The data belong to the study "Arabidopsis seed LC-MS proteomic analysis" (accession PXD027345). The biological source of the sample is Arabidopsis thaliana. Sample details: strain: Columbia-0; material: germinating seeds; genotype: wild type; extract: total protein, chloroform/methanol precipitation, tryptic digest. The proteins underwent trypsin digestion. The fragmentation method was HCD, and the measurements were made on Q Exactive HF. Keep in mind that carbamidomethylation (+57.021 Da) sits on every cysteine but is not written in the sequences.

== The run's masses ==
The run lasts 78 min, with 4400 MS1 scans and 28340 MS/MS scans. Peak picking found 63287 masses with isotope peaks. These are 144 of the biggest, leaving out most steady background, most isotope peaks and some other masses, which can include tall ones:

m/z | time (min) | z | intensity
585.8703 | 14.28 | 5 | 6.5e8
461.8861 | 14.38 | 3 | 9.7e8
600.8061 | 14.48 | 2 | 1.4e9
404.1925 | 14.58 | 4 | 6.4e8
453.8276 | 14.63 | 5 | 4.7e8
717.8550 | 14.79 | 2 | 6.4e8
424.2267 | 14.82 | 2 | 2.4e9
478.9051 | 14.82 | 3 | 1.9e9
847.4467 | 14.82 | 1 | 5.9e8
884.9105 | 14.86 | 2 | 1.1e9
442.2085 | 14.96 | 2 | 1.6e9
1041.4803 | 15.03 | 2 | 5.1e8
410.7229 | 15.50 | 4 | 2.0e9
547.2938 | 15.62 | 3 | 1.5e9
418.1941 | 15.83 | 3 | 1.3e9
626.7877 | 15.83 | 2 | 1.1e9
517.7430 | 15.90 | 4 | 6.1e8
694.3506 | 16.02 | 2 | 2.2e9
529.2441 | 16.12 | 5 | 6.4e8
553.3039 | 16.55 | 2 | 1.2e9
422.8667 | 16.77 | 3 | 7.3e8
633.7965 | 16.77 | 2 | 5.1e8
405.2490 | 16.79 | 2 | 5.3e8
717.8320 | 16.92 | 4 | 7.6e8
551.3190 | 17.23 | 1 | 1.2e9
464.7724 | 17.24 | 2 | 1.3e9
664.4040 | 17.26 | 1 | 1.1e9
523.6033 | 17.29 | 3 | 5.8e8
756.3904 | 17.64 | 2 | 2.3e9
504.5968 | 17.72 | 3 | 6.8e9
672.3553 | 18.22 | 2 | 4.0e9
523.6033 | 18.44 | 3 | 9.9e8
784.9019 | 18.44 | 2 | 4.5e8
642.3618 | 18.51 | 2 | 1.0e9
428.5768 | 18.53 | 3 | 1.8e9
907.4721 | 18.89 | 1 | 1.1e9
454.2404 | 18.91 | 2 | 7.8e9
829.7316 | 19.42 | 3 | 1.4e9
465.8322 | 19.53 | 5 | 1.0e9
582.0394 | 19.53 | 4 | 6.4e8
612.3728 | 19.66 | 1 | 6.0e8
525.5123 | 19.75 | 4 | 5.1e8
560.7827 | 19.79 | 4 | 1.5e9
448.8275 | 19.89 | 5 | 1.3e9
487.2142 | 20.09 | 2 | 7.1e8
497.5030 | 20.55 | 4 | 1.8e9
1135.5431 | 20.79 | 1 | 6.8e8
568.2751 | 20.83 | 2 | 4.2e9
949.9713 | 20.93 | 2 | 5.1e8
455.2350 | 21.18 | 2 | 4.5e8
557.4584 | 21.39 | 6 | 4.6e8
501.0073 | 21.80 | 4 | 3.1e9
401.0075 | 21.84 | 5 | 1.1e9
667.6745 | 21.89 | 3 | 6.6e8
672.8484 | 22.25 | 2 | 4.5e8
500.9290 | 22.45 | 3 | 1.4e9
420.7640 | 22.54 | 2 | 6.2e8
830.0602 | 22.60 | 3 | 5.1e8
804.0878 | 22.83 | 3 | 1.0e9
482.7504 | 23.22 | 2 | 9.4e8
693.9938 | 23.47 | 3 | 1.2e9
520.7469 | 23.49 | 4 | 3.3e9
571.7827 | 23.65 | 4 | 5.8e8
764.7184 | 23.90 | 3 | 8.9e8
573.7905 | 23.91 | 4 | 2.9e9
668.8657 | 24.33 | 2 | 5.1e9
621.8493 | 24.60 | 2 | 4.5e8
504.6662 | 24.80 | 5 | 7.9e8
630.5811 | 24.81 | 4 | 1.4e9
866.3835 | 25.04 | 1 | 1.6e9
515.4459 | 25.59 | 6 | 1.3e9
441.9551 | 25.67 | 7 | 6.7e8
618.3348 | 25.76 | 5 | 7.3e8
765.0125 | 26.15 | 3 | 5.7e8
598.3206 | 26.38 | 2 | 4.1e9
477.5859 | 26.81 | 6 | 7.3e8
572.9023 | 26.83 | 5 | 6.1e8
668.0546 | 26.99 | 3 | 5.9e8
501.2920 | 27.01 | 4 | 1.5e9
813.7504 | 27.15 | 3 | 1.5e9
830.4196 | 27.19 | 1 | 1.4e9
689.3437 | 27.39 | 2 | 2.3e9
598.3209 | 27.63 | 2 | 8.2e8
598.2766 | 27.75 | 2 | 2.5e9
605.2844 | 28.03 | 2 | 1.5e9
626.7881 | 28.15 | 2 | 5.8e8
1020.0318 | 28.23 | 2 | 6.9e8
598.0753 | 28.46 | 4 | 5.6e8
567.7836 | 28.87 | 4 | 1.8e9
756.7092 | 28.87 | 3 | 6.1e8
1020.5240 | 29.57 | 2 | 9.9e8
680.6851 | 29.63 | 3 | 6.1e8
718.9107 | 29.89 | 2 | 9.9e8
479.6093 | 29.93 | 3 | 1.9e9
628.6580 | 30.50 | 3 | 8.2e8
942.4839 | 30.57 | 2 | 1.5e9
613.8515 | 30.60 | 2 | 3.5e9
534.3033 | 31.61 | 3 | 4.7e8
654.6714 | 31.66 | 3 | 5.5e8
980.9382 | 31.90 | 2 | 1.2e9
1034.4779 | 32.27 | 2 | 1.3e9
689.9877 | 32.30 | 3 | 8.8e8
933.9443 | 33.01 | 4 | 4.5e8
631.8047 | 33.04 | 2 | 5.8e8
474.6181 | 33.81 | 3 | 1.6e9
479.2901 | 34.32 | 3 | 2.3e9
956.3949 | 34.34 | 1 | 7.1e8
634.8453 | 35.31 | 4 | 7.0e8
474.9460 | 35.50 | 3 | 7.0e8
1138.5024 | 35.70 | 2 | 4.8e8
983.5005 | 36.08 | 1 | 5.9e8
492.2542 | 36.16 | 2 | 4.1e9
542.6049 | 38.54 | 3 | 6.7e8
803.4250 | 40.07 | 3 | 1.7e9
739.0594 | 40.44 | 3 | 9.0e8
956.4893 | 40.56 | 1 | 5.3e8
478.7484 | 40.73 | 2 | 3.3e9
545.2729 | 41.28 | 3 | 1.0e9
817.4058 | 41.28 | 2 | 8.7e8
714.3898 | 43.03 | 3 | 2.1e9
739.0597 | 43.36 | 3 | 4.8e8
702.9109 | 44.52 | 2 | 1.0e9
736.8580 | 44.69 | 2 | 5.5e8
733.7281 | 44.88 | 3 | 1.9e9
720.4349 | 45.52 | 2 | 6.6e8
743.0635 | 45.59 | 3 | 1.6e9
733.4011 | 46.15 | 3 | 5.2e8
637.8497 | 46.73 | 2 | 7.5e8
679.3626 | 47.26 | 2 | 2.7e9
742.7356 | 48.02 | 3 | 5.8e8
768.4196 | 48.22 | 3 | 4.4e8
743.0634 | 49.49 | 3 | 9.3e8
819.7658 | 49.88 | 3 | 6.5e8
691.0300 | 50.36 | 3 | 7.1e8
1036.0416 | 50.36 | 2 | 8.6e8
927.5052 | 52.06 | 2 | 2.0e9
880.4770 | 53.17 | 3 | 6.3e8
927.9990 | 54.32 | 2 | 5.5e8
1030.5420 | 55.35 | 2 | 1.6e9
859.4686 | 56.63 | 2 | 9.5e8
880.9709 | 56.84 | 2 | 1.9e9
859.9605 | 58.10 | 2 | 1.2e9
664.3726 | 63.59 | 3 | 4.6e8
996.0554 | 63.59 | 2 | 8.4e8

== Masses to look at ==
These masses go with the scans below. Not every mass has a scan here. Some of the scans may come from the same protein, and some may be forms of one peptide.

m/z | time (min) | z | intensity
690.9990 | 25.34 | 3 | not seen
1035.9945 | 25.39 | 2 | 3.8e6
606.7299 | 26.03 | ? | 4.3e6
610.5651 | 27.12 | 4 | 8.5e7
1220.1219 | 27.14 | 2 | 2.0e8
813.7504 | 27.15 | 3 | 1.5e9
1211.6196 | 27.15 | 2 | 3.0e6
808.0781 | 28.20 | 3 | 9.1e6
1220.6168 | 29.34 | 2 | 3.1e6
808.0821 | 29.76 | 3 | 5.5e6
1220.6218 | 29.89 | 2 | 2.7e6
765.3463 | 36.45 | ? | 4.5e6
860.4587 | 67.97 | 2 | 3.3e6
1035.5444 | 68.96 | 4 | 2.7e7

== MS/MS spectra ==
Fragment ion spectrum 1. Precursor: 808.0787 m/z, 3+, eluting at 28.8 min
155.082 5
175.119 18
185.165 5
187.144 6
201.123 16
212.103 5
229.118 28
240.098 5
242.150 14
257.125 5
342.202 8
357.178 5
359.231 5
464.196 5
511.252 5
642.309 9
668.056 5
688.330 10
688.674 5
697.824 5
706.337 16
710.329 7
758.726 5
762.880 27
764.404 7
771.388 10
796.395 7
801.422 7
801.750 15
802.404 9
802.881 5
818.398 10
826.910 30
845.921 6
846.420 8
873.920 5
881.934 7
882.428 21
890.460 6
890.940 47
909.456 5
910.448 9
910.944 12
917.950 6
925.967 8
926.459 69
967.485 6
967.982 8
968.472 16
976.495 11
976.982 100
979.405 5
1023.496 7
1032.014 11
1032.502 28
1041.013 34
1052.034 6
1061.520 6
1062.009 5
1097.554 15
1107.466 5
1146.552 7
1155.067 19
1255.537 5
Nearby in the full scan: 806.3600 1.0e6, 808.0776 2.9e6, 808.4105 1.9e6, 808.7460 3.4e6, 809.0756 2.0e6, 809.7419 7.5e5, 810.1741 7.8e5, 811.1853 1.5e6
Annotated peaks: 175.119 -> y1, 642.309 -> y11^2, 706.337 -> y12^2, 762.880 -> y13^2, 826.910 -> y14^2, 890.940 -> y15^2, 926.459 -> y16^2, 976.982 -> y17^2, 1041.013 -> y18^2, 1097.554 -> y19^2, 1155.067 -> y20^2, 229.118 -> b2, 342.202 -> b3, 909.456 -> y8-NH3, 1023.496 -> y9-H2O, 697.824 -> y12-NH3^2, 818.398 -> y14-NH3^2, 881.934 -> y15-H2O^2, 882.428 -> y15-NH3^2, 917.950 -> y16-NH3^2, 967.982 -> y17-H2O^2, 968.472 -> y17-NH3^2, 1032.014 -> y18-H2O^2, 1032.502 -> y18-NH3^2, 1146.552 -> y20-NH3^2, 201.123 -> a2, 802.404 -> precursor-NH3^3, 242.150 -> int. LQ, 257.125 -> int. QQ, 357.178 -> int. DLQ
Match: IDLQTAQQLQNQDDN(-nh3)RGNIVR - doubtful, 30%; IDLQTAQQLQNQDDNRGN(-nh3)IVR - doubtful, 30%; anything else - tentative, 40%
The peaks do not settle the modification site.
Source protein: 12S seed storage protein CRA1 (CRA1, P15455), if the peptide is right

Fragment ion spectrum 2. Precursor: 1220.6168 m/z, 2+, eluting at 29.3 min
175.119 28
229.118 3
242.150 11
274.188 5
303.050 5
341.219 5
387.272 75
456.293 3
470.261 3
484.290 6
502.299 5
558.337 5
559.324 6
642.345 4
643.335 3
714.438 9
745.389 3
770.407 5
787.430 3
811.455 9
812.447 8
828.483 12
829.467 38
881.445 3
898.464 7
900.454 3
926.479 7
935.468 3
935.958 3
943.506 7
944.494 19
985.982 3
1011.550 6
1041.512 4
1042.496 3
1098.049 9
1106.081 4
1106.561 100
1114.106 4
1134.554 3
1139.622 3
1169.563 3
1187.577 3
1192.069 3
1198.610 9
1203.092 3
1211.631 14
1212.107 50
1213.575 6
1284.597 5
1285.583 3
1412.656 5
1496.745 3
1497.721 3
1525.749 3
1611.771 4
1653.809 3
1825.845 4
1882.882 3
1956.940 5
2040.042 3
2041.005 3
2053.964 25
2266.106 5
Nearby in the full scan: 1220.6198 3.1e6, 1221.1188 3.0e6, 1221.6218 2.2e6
Annotated peaks: 175.119 -> y1, 274.188 -> y2, 387.272 -> y3, 502.299 -> y4, 559.324 -> y5, 829.467 -> y7, 944.494 -> y8, 1187.577 -> y10, 935.468 -> y16^2, 985.982 -> y17^2, 1106.561 -> y19^2, 229.118 -> b2, 470.261 -> b4, 642.345 -> b6, 770.407 -> b7, 898.464 -> b8, 1011.550 -> b9, 1139.622 -> b10, 1496.745 -> b13, 1611.771 -> b14, 2053.964 -> b18, 2266.106 -> b20, 484.290 -> y4-H2O, 812.447 -> y7-NH3, 926.479 -> y8-H2O, 1041.512 -> y9-H2O, 1042.496 -> y9-NH3, 1169.563 -> y10-H2O, 1284.597 -> y11-NH3, 1412.656 -> y12-NH3, 1525.749 -> y13-NH3, 1653.809 -> y14-NH3, 1098.049 -> y19-NH3^2, 881.445 -> b8-NH3, 1212.107 -> precursor-NH3^2, 242.150 -> int. LQ
Match: IDLQTAQQLQNQDDNRGN(deam)IVR - fairly confident, 90%; IDLQTAQQLQNQDDN(deam)RGNIVR - doubtful, 10%
The peaks do not settle the modification site.
Source protein: 12S seed storage protein CRA1 (CRA1, P15455)

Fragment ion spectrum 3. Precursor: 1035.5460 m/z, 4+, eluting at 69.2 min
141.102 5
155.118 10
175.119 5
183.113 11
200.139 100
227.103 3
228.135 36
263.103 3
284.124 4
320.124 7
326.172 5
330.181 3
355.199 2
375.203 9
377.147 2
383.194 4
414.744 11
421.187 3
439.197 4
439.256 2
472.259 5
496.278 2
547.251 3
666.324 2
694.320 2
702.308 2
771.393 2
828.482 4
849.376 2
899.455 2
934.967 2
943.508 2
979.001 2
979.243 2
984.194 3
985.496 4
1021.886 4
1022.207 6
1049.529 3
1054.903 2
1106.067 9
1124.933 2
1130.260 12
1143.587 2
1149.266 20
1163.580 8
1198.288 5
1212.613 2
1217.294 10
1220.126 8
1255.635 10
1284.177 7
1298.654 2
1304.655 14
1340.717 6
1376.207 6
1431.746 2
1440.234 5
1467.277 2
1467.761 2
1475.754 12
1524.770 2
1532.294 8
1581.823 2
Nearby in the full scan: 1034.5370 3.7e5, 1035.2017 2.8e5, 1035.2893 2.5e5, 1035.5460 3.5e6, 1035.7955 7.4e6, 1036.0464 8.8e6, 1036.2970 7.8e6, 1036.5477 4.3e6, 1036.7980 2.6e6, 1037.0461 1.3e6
Annotated peaks: 175.119 -> y1, 828.482 -> y7, 414.744 -> y7^2, 943.508 -> y8, 472.259 -> y8^2, 771.393 -> y13^2, 899.455 -> y15^2, 934.967 -> y16^2, 985.496 -> y17^2, 1049.529 -> y18^2, 1106.067 -> y19^2, 1163.580 -> y20^2, 1220.126 -> y21^2, 1284.177 -> y22^2, 1340.717 -> y23^2, 1376.207 -> y24^2, 1440.234 -> y25^2, 1475.754 -> y26^2, 984.194 -> y26^3, 1532.294 -> y27^2, 1021.886 -> y27^3, 1581.823 -> y28^2, 1054.903 -> y28^3, 1130.260 -> y30^3, 1149.266 -> y31^3, 1198.288 -> y32^3, 1217.294 -> y33^3, 1255.635 -> y34^3, 1304.655 -> y35^3, 228.135 -> b2, 375.203 -> b3, 547.251 -> b5, 694.320 -> b6, 1524.770 -> y13-NH3, 1431.746 -> y25-NH3^2, 1467.277 -> y26-NH3^2, 200.139 -> a2, 666.324 -> a6, 227.103 -> int. PE, 263.103 -> int. FN(deam), 284.124 -> int. GPE, 320.124 -> int. FN(deam)G, 326.172 -> int. PEV, 377.147 -> int. N(deam)GFG, 383.194 -> int. GPEV, 439.256 -> int. PEVI
Match: NIFN(deam)GFGPEVIAQALKIDLQTAQQLQNQDDNRGNIVR - fairly confident, 95%
Source protein: 12S seed storage protein CRA1 (CRA1, P15455)

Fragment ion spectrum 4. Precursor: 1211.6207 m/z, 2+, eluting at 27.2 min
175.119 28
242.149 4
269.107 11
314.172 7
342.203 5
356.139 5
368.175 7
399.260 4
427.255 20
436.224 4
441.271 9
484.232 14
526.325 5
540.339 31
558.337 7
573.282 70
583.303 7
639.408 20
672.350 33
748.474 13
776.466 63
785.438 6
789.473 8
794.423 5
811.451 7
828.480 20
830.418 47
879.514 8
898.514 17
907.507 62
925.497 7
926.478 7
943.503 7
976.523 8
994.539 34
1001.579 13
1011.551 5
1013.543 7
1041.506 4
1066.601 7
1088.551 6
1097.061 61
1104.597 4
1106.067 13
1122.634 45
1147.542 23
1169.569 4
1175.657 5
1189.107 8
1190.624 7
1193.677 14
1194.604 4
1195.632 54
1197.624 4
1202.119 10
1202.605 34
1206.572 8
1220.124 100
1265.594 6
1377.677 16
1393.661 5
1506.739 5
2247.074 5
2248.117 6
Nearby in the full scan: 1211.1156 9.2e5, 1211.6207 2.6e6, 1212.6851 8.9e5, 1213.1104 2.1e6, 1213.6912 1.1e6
Annotated peaks: none
Match: unidentified

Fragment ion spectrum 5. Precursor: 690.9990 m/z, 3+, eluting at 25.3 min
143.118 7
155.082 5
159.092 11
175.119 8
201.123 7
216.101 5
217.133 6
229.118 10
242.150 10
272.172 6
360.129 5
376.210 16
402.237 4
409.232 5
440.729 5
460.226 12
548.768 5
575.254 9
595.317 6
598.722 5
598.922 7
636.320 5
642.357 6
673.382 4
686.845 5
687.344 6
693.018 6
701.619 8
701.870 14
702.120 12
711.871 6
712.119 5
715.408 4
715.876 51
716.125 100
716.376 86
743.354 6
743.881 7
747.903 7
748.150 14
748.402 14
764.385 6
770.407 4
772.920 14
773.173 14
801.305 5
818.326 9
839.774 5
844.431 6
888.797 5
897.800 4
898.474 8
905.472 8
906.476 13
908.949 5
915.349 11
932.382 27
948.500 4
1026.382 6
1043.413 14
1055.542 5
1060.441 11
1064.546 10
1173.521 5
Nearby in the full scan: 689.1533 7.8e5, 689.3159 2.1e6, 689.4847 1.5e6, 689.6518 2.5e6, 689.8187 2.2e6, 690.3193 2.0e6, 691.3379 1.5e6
Compared with scan 2, the neutral mass is about 369.24 Da lighter. The peaks in common include that scan's b2, b7 and b8. Moved by the same mass: that scan's y7 to 460.226 (y4 here), y8 to 575.254 (y5 here).
Annotated peaks: 460.226 -> y4, 575.254 -> y5, 932.382 -> y8, 1060.441 -> y9, 1173.521 -> y10, 229.118 -> b2, 770.407 -> b7, 898.474 -> b8, 801.305 -> y7-NH3, 915.349 -> y8-NH3, 1043.413 -> y9-NH3, 201.123 -> a2
Match: IDLQTAQQLQNQDDNRGN - confident, 99%
Source protein: 12S seed storage protein CRA1 (CRA1, P15455)

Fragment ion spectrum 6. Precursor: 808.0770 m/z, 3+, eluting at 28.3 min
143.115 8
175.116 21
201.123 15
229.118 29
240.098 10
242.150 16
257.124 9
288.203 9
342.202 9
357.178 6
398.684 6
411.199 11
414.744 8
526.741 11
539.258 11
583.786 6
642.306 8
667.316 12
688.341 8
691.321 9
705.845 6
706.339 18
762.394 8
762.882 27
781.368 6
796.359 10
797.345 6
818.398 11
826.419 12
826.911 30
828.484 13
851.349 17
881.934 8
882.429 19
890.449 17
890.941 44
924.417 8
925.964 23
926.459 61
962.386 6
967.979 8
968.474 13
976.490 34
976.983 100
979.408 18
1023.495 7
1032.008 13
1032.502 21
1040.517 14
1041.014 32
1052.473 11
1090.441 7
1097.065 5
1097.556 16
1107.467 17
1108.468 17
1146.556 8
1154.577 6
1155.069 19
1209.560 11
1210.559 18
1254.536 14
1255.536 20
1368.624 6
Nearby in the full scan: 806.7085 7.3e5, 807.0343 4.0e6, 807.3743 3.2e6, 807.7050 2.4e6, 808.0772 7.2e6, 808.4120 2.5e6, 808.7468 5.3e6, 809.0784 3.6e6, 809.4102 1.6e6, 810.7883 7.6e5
Annotated peaks: 828.484 -> y7, 414.744 -> y7^2, 642.306 -> y11^2, 706.339 -> y12^2, 762.882 -> y13^2, 826.911 -> y14^2, 890.941 -> y15^2, 926.459 -> y16^2, 976.983 -> y17^2, 1041.014 -> y18^2, 1097.556 -> y19^2, 1155.069 -> y20^2, 229.118 -> b2, 342.202 -> b3, 1040.517 -> y9-H2O, 818.398 -> y14-NH3^2, 881.934 -> y15-H2O^2, 882.429 -> y15-NH3^2, 967.979 -> y17-H2O^2, 968.474 -> y17-NH3^2, 1032.008 -> y18-H2O^2, 1032.502 -> y18-NH3^2, 1146.556 -> y20-NH3^2, 201.123 -> a2, 242.150 -> int. LQ, 257.124 -> int. QQ, 357.178 -> int. DLQ
Match: IDLQTAQQLQN(-nh3)QDDNRGNIVR - tentative, 45%; IDLQTAQQLQNQ(-nh3)DDNRGNIVR - doubtful, 20%; anything else - doubtful, 35%
The peaks do not settle the modification site.
Source protein: 12S seed storage protein CRA1 (CRA1, P15455), if the peptide is right

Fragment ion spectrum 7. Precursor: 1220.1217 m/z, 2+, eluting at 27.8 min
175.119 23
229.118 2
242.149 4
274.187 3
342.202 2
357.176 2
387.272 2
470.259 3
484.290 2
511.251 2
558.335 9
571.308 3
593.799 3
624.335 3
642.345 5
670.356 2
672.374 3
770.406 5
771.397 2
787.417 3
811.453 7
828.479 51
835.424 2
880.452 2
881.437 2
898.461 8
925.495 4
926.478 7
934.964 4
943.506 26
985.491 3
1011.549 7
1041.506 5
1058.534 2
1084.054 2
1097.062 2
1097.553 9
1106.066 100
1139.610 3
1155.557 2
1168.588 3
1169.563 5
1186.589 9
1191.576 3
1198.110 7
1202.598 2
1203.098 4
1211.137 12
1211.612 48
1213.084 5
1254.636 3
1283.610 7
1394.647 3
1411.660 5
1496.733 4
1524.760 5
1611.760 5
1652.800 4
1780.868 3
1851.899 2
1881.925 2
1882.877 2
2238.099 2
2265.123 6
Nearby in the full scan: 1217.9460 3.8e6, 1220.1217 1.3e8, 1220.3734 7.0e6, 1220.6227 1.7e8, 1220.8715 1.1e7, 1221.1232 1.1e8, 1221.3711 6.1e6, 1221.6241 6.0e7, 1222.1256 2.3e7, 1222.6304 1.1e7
Relative to scan 2, the neutral mass is about 0.99 Da lighter. The peaks in common include scan 2's b8, b9, b10, b13, b14, y1, y2 and y3. Shifted by that mass: scan 2's b20 to 2265.123, y5 to 558.335, y7 to 828.479, y8 to 943.506, y10 to 1186.589.
Annotated peaks: 175.119 -> y1, 274.187 -> y2, 387.272 -> y3, 558.335 -> y5, 828.479 -> y7, 943.506 -> y8, 1058.534 -> y9, 1186.589 -> y10, 593.799 -> y10^2, 771.397 -> y13^2, 835.424 -> y14^2, 934.964 -> y16^2, 985.491 -> y17^2, 1106.066 -> y19^2, 229.118 -> b2, 342.202 -> b3, 470.259 -> b4, 571.308 -> b5, 642.345 -> b6, 770.406 -> b7, 898.461 -> b8, 1011.549 -> b9, 1139.610 -> b10, 1496.733 -> b13, 1611.760 -> b14, 2265.123 -> b20, 484.290 -> y4-NH3, 811.453 -> y7-NH3, 925.495 -> y8-H2O, 926.478 -> y8-NH3, 1041.506 -> y9-NH3, 1168.588 -> y10-H2O, 1169.563 -> y10-NH3, 1283.610 -> y11-NH3, 1411.660 -> y12-NH3, 1524.760 -> y13-NH3, 1652.800 -> y14-NH3, 1780.868 -> y15-NH3, 1851.899 -> y16-NH3, 1097.062 -> y19-H2O^2, 1097.553 -> y19-NH3^2, 624.335 -> b6-H2O, 880.452 -> b8-H2O, 881.437 -> b8-NH3, 1211.612 -> precursor-NH3^2, 242.149 -> int. LQ, 357.176 -> int. DLQ
Match: IDLQTAQQLQNQDDNRGNIVR - confident, 99%
Source protein: 12S seed storage protein CRA1 (CRA1, P15455)

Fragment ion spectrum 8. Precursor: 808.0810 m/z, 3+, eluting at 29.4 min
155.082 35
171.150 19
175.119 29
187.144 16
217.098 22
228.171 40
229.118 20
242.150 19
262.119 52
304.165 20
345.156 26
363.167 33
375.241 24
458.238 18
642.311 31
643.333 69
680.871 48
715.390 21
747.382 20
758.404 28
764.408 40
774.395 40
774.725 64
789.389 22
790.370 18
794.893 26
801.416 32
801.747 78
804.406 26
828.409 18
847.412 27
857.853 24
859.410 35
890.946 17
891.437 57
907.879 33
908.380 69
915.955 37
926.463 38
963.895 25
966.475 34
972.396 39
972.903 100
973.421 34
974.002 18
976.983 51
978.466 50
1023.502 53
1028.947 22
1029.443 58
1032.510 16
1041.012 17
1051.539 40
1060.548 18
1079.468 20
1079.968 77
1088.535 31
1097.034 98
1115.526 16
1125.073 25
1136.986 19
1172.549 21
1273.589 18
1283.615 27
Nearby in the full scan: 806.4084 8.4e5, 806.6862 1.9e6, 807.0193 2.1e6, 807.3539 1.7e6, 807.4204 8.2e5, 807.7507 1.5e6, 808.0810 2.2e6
Annotated peaks: 175.119 -> y1, 1283.615 -> y11, 642.311 -> y11^2, 890.946 -> y15^2, 976.983 -> y17^2, 1041.012 -> y18^2, 229.118 -> b2, 1023.502 -> y9-H2O, 1032.510 -> y18-NH3^2
Match: IDLQTAQQLQNQDDN(-nh3)RGNIVR - doubtful, 10%; IDLQTAQQLQNQDDNRGN(-nh3)IVR - doubtful, 10%; IDLQTAQQLQN(-nh3)QDDNRGNIVR - doubtful, 10%; anything else - leaning, 70%
The peaks do not settle the modification site.
Source protein: 12S seed storage protein CRA1 (CRA1, P15455), if the peptide is right

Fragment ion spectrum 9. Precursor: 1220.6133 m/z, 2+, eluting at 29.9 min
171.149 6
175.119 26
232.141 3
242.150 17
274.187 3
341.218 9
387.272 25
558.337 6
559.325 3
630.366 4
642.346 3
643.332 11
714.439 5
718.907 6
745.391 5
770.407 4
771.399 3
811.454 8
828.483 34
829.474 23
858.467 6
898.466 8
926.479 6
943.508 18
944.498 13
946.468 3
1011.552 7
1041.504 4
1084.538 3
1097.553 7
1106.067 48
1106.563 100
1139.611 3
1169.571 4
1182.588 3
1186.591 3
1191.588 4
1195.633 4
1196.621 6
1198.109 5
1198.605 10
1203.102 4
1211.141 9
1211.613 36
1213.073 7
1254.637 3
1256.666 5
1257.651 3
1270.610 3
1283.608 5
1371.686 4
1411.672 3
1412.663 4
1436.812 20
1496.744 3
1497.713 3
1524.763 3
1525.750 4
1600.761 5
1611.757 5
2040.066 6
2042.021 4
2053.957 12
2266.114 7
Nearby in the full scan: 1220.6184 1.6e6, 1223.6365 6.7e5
The same precursor as scan 2. A modification may sit on another residue here, which would move the fragments between the two sites. Shared peaks include that scan's b9, b10, b18, b20, y1, y2, y3 and y19^2.
Annotated peaks: 175.119 -> y1, 274.187 -> y2, 387.272 -> y3, 558.337 -> y5, 714.439 -> y6, 828.483 -> y7, 943.508 -> y8, 1186.591 -> y10, 1106.563 -> y19^2, 642.346 -> b6, 770.407 -> b7, 898.466 -> b8, 1011.552 -> b9, 1139.611 -> b10, 1254.637 -> b11, 1497.713 -> b13, 2053.957 -> b18, 2266.114 -> b20, 811.454 -> y7-NH3, 926.479 -> y8-NH3, 1041.504 -> y9-NH3, 1169.571 -> y10-NH3, 1283.608 -> y11-H2O, 1411.672 -> y12-H2O, 1412.663 -> y12-NH3, 1524.763 -> y13-H2O, 1525.750 -> y13-NH3, 1097.553 -> y19-H2O^2, 1211.613 -> precursor-H2O^2, 242.150 -> int. LQ
Match: IDLQTAQQLQN(deam)QDDNRGNIVR - leaning, 75%; IDLQTAQQLQ(deam)NQDDNRGNIVR - doubtful, 20%
The peaks do not settle the modification site.
Source protein: 12S seed storage protein CRA1 (CRA1, P15455)

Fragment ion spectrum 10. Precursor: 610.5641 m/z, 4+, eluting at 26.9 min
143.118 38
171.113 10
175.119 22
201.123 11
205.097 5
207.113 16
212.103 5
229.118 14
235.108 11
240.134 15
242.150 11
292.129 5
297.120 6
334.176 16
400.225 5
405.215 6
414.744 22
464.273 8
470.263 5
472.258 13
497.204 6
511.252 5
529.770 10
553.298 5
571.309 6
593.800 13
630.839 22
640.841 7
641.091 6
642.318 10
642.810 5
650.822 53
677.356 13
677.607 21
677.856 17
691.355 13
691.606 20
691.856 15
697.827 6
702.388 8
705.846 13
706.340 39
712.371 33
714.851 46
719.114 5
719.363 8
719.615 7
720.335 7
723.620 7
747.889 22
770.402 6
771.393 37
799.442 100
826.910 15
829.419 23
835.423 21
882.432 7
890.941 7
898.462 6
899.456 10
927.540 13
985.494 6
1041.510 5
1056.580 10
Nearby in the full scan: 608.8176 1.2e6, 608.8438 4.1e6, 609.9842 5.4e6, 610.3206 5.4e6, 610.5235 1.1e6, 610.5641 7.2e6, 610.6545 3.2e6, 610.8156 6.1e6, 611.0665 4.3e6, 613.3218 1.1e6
The same neutral mass as scan 7, at another charge. The peaks in common include that scan's b5, b7, b8, y1, y10^2, y13^2, y14^2 and y17^2.
Annotated peaks: 175.119 -> y1, 414.744 -> y7^2, 472.258 -> y8^2, 529.770 -> y9^2, 593.800 -> y10^2, 650.822 -> y11^2, 714.851 -> y12^2, 771.393 -> y13^2, 835.423 -> y14^2, 899.456 -> y15^2, 985.494 -> y17^2, 229.118 -> b2, 470.263 -> b4, 571.309 -> b5, 770.402 -> b7, 898.462 -> b8, 1041.510 -> y9-NH3, 705.846 -> y12-H2O^2, 706.340 -> y12-NH3^2, 826.910 -> y14-NH3^2, 890.941 -> y15-NH3^2, 553.298 -> b5-H2O, 201.123 -> a2, 242.150 -> int. LQ
Match: IDLQTAQQLQNQDDNRGNIVR - confident, 99%
Source protein: 12S seed storage protein CRA1 (CRA1, P15455)
Another precursor seems to contribute: GIYAYGFEKPSAIQQR (3+), giving 171.113 -> b2, 334.176 -> b3, 405.215 -> b4, 702.388 -> y6, 799.442 -> y7, 927.540 -> y8, 1056.580 -> y9

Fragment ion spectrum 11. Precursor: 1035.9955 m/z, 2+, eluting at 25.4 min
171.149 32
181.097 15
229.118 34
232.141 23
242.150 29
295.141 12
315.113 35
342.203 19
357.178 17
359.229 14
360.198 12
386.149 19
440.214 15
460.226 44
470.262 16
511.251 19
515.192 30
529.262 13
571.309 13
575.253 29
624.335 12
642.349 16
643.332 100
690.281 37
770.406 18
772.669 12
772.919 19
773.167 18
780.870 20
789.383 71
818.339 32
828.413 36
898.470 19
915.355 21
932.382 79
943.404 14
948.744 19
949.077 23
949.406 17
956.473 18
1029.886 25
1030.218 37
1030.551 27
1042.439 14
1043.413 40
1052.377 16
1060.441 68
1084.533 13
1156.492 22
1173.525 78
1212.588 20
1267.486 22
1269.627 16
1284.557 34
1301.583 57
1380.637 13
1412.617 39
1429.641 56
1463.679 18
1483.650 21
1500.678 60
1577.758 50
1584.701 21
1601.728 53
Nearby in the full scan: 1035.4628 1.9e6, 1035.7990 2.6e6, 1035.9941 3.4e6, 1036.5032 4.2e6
Same neutral mass as scan 5, in a different charge state and at about the same time. The peaks in common include scan 5's b2, b7, b8, y4, y5, y8, y9 and y10.
Annotated peaks: 460.226 -> y4, 575.253 -> y5, 690.281 -> y6, 818.339 -> y7, 932.382 -> y8, 1060.441 -> y9, 1173.525 -> y10, 1301.583 -> y11, 1429.641 -> y12, 1500.678 -> y13, 1601.728 -> y14, 229.118 -> b2, 342.203 -> b3, 470.262 -> b4, 571.309 -> b5, 642.349 -> b6, 770.406 -> b7, 898.470 -> b8, 915.355 -> y8-NH3, 1042.439 -> y9-H2O, 1043.413 -> y9-NH3, 1156.492 -> y10-NH3, 1284.557 -> y11-NH3, 1412.617 -> y12-NH3, 1483.650 -> y13-NH3, 1584.701 -> y14-NH3, 624.335 -> b6-H2O, 242.150 -> int. LQ, 357.178 -> int. DLQ
Match: IDLQTAQQLQNQDDNRGN - confident, 99%
Source protein: 12S seed storage protein CRA1 (CRA1, P15455)

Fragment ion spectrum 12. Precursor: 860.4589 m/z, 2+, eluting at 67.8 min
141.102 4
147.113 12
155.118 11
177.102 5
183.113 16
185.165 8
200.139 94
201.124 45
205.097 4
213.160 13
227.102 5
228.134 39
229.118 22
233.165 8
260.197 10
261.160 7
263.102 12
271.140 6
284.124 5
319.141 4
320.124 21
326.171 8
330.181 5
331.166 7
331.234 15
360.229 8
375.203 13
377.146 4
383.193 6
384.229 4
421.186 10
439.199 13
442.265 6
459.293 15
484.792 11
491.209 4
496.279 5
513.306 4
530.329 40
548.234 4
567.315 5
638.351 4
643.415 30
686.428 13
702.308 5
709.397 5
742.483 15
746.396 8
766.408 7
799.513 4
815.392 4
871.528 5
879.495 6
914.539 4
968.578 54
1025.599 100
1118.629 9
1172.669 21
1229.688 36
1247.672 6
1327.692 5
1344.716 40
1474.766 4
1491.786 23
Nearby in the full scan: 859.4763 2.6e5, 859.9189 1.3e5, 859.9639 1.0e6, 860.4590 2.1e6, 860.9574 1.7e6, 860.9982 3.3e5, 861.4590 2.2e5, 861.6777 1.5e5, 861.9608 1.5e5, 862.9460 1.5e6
Annotated peaks: 147.113 -> y1, 260.197 -> y2, 331.234 -> y3, 459.293 -> y4, 530.329 -> y5, 643.415 -> y6, 742.483 -> y7, 871.528 -> y8, 968.578 -> y9, 484.792 -> y9^2, 1025.599 -> y10, 513.306 -> y10^2, 1172.669 -> y11, 1229.688 -> y12, 1344.716 -> y13, 1491.786 -> y14, 746.396 -> y14^2, 228.134 -> b2, 375.203 -> b3, 442.265 -> y4-NH3, 1327.692 -> y13-NH3, 1474.766 -> y14-NH3, 200.139 -> a2, 177.102 -> int. GF-CO, 185.165 -> int. VI-CO, 201.124 -> int. EV-CO, 205.097 -> int. GF, 213.160 -> int. VI, 227.102 -> int. PE, 229.118 -> int. EV, 233.165 -> int. IF-CO, 261.160 -> int. IF, 263.102 -> int. FN(deam), 271.140 -> int. AQA, 284.124 -> int. GPE, 320.124 -> int. FN(deam)G, 326.171 -> int. PEV, 377.146 -> int. N(deam)GFG, 383.193 -> int. GPEV, 638.351 -> int. PEVIAQ
Match: NIFN(deam)GFGPEVIAQALK as its M+1 isotope - fairly confident, 85%; anything else - doubtful, 15%
Source protein: 12S seed storage protein CRA1 (CRA1, P15455)

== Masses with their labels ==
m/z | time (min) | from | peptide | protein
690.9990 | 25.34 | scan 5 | IDLQTAQQLQNQDDNRGN | CRA1
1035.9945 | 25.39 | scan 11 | IDLQTAQQLQNQDDNRGN | CRA1
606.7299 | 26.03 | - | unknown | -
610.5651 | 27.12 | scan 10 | IDLQTAQQLQNQDDNRGNIVR | CRA1
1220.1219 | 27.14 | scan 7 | IDLQTAQQLQNQDDNRGNIVR | CRA1
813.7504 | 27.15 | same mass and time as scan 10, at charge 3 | IDLQTAQQLQNQDDNRGNIVR | CRA1
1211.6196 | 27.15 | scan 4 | unknown | -
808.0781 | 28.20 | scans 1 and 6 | IDLQTAQQLQN(-nh3)QDDNRGNIVR (only a guess) | CRA1, if the peptide is right
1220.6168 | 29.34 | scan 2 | IDLQTAQQLQNQDDNRGN(deam)IVR (site uncertain) | CRA1
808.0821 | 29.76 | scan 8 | IDLQTAQQLQNQDDN(-nh3)RGNIVR (only a guess) | CRA1, if the peptide is right
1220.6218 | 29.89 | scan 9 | IDLQTAQQLQN(deam)QDDNRGNIVR (site uncertain) | CRA1
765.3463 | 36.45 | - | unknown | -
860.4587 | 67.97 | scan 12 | NIFN(deam)GFGPEVIAQALK as its M+1 isotope | CRA1
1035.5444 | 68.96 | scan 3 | NIFN(deam)GFGPEVIAQALKIDLQTAQQLQNQDDNRGNIVR | CRA1

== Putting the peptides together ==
- Scans 2, 3, 5, 7, 9, 10, 11 and 12: 4 peptides of 12S seed storage protein CRA1 (CRA1, P15455). These scans cover residues 214-250 of its 472 residues. Scans 1, 6 and 8 may belong here too.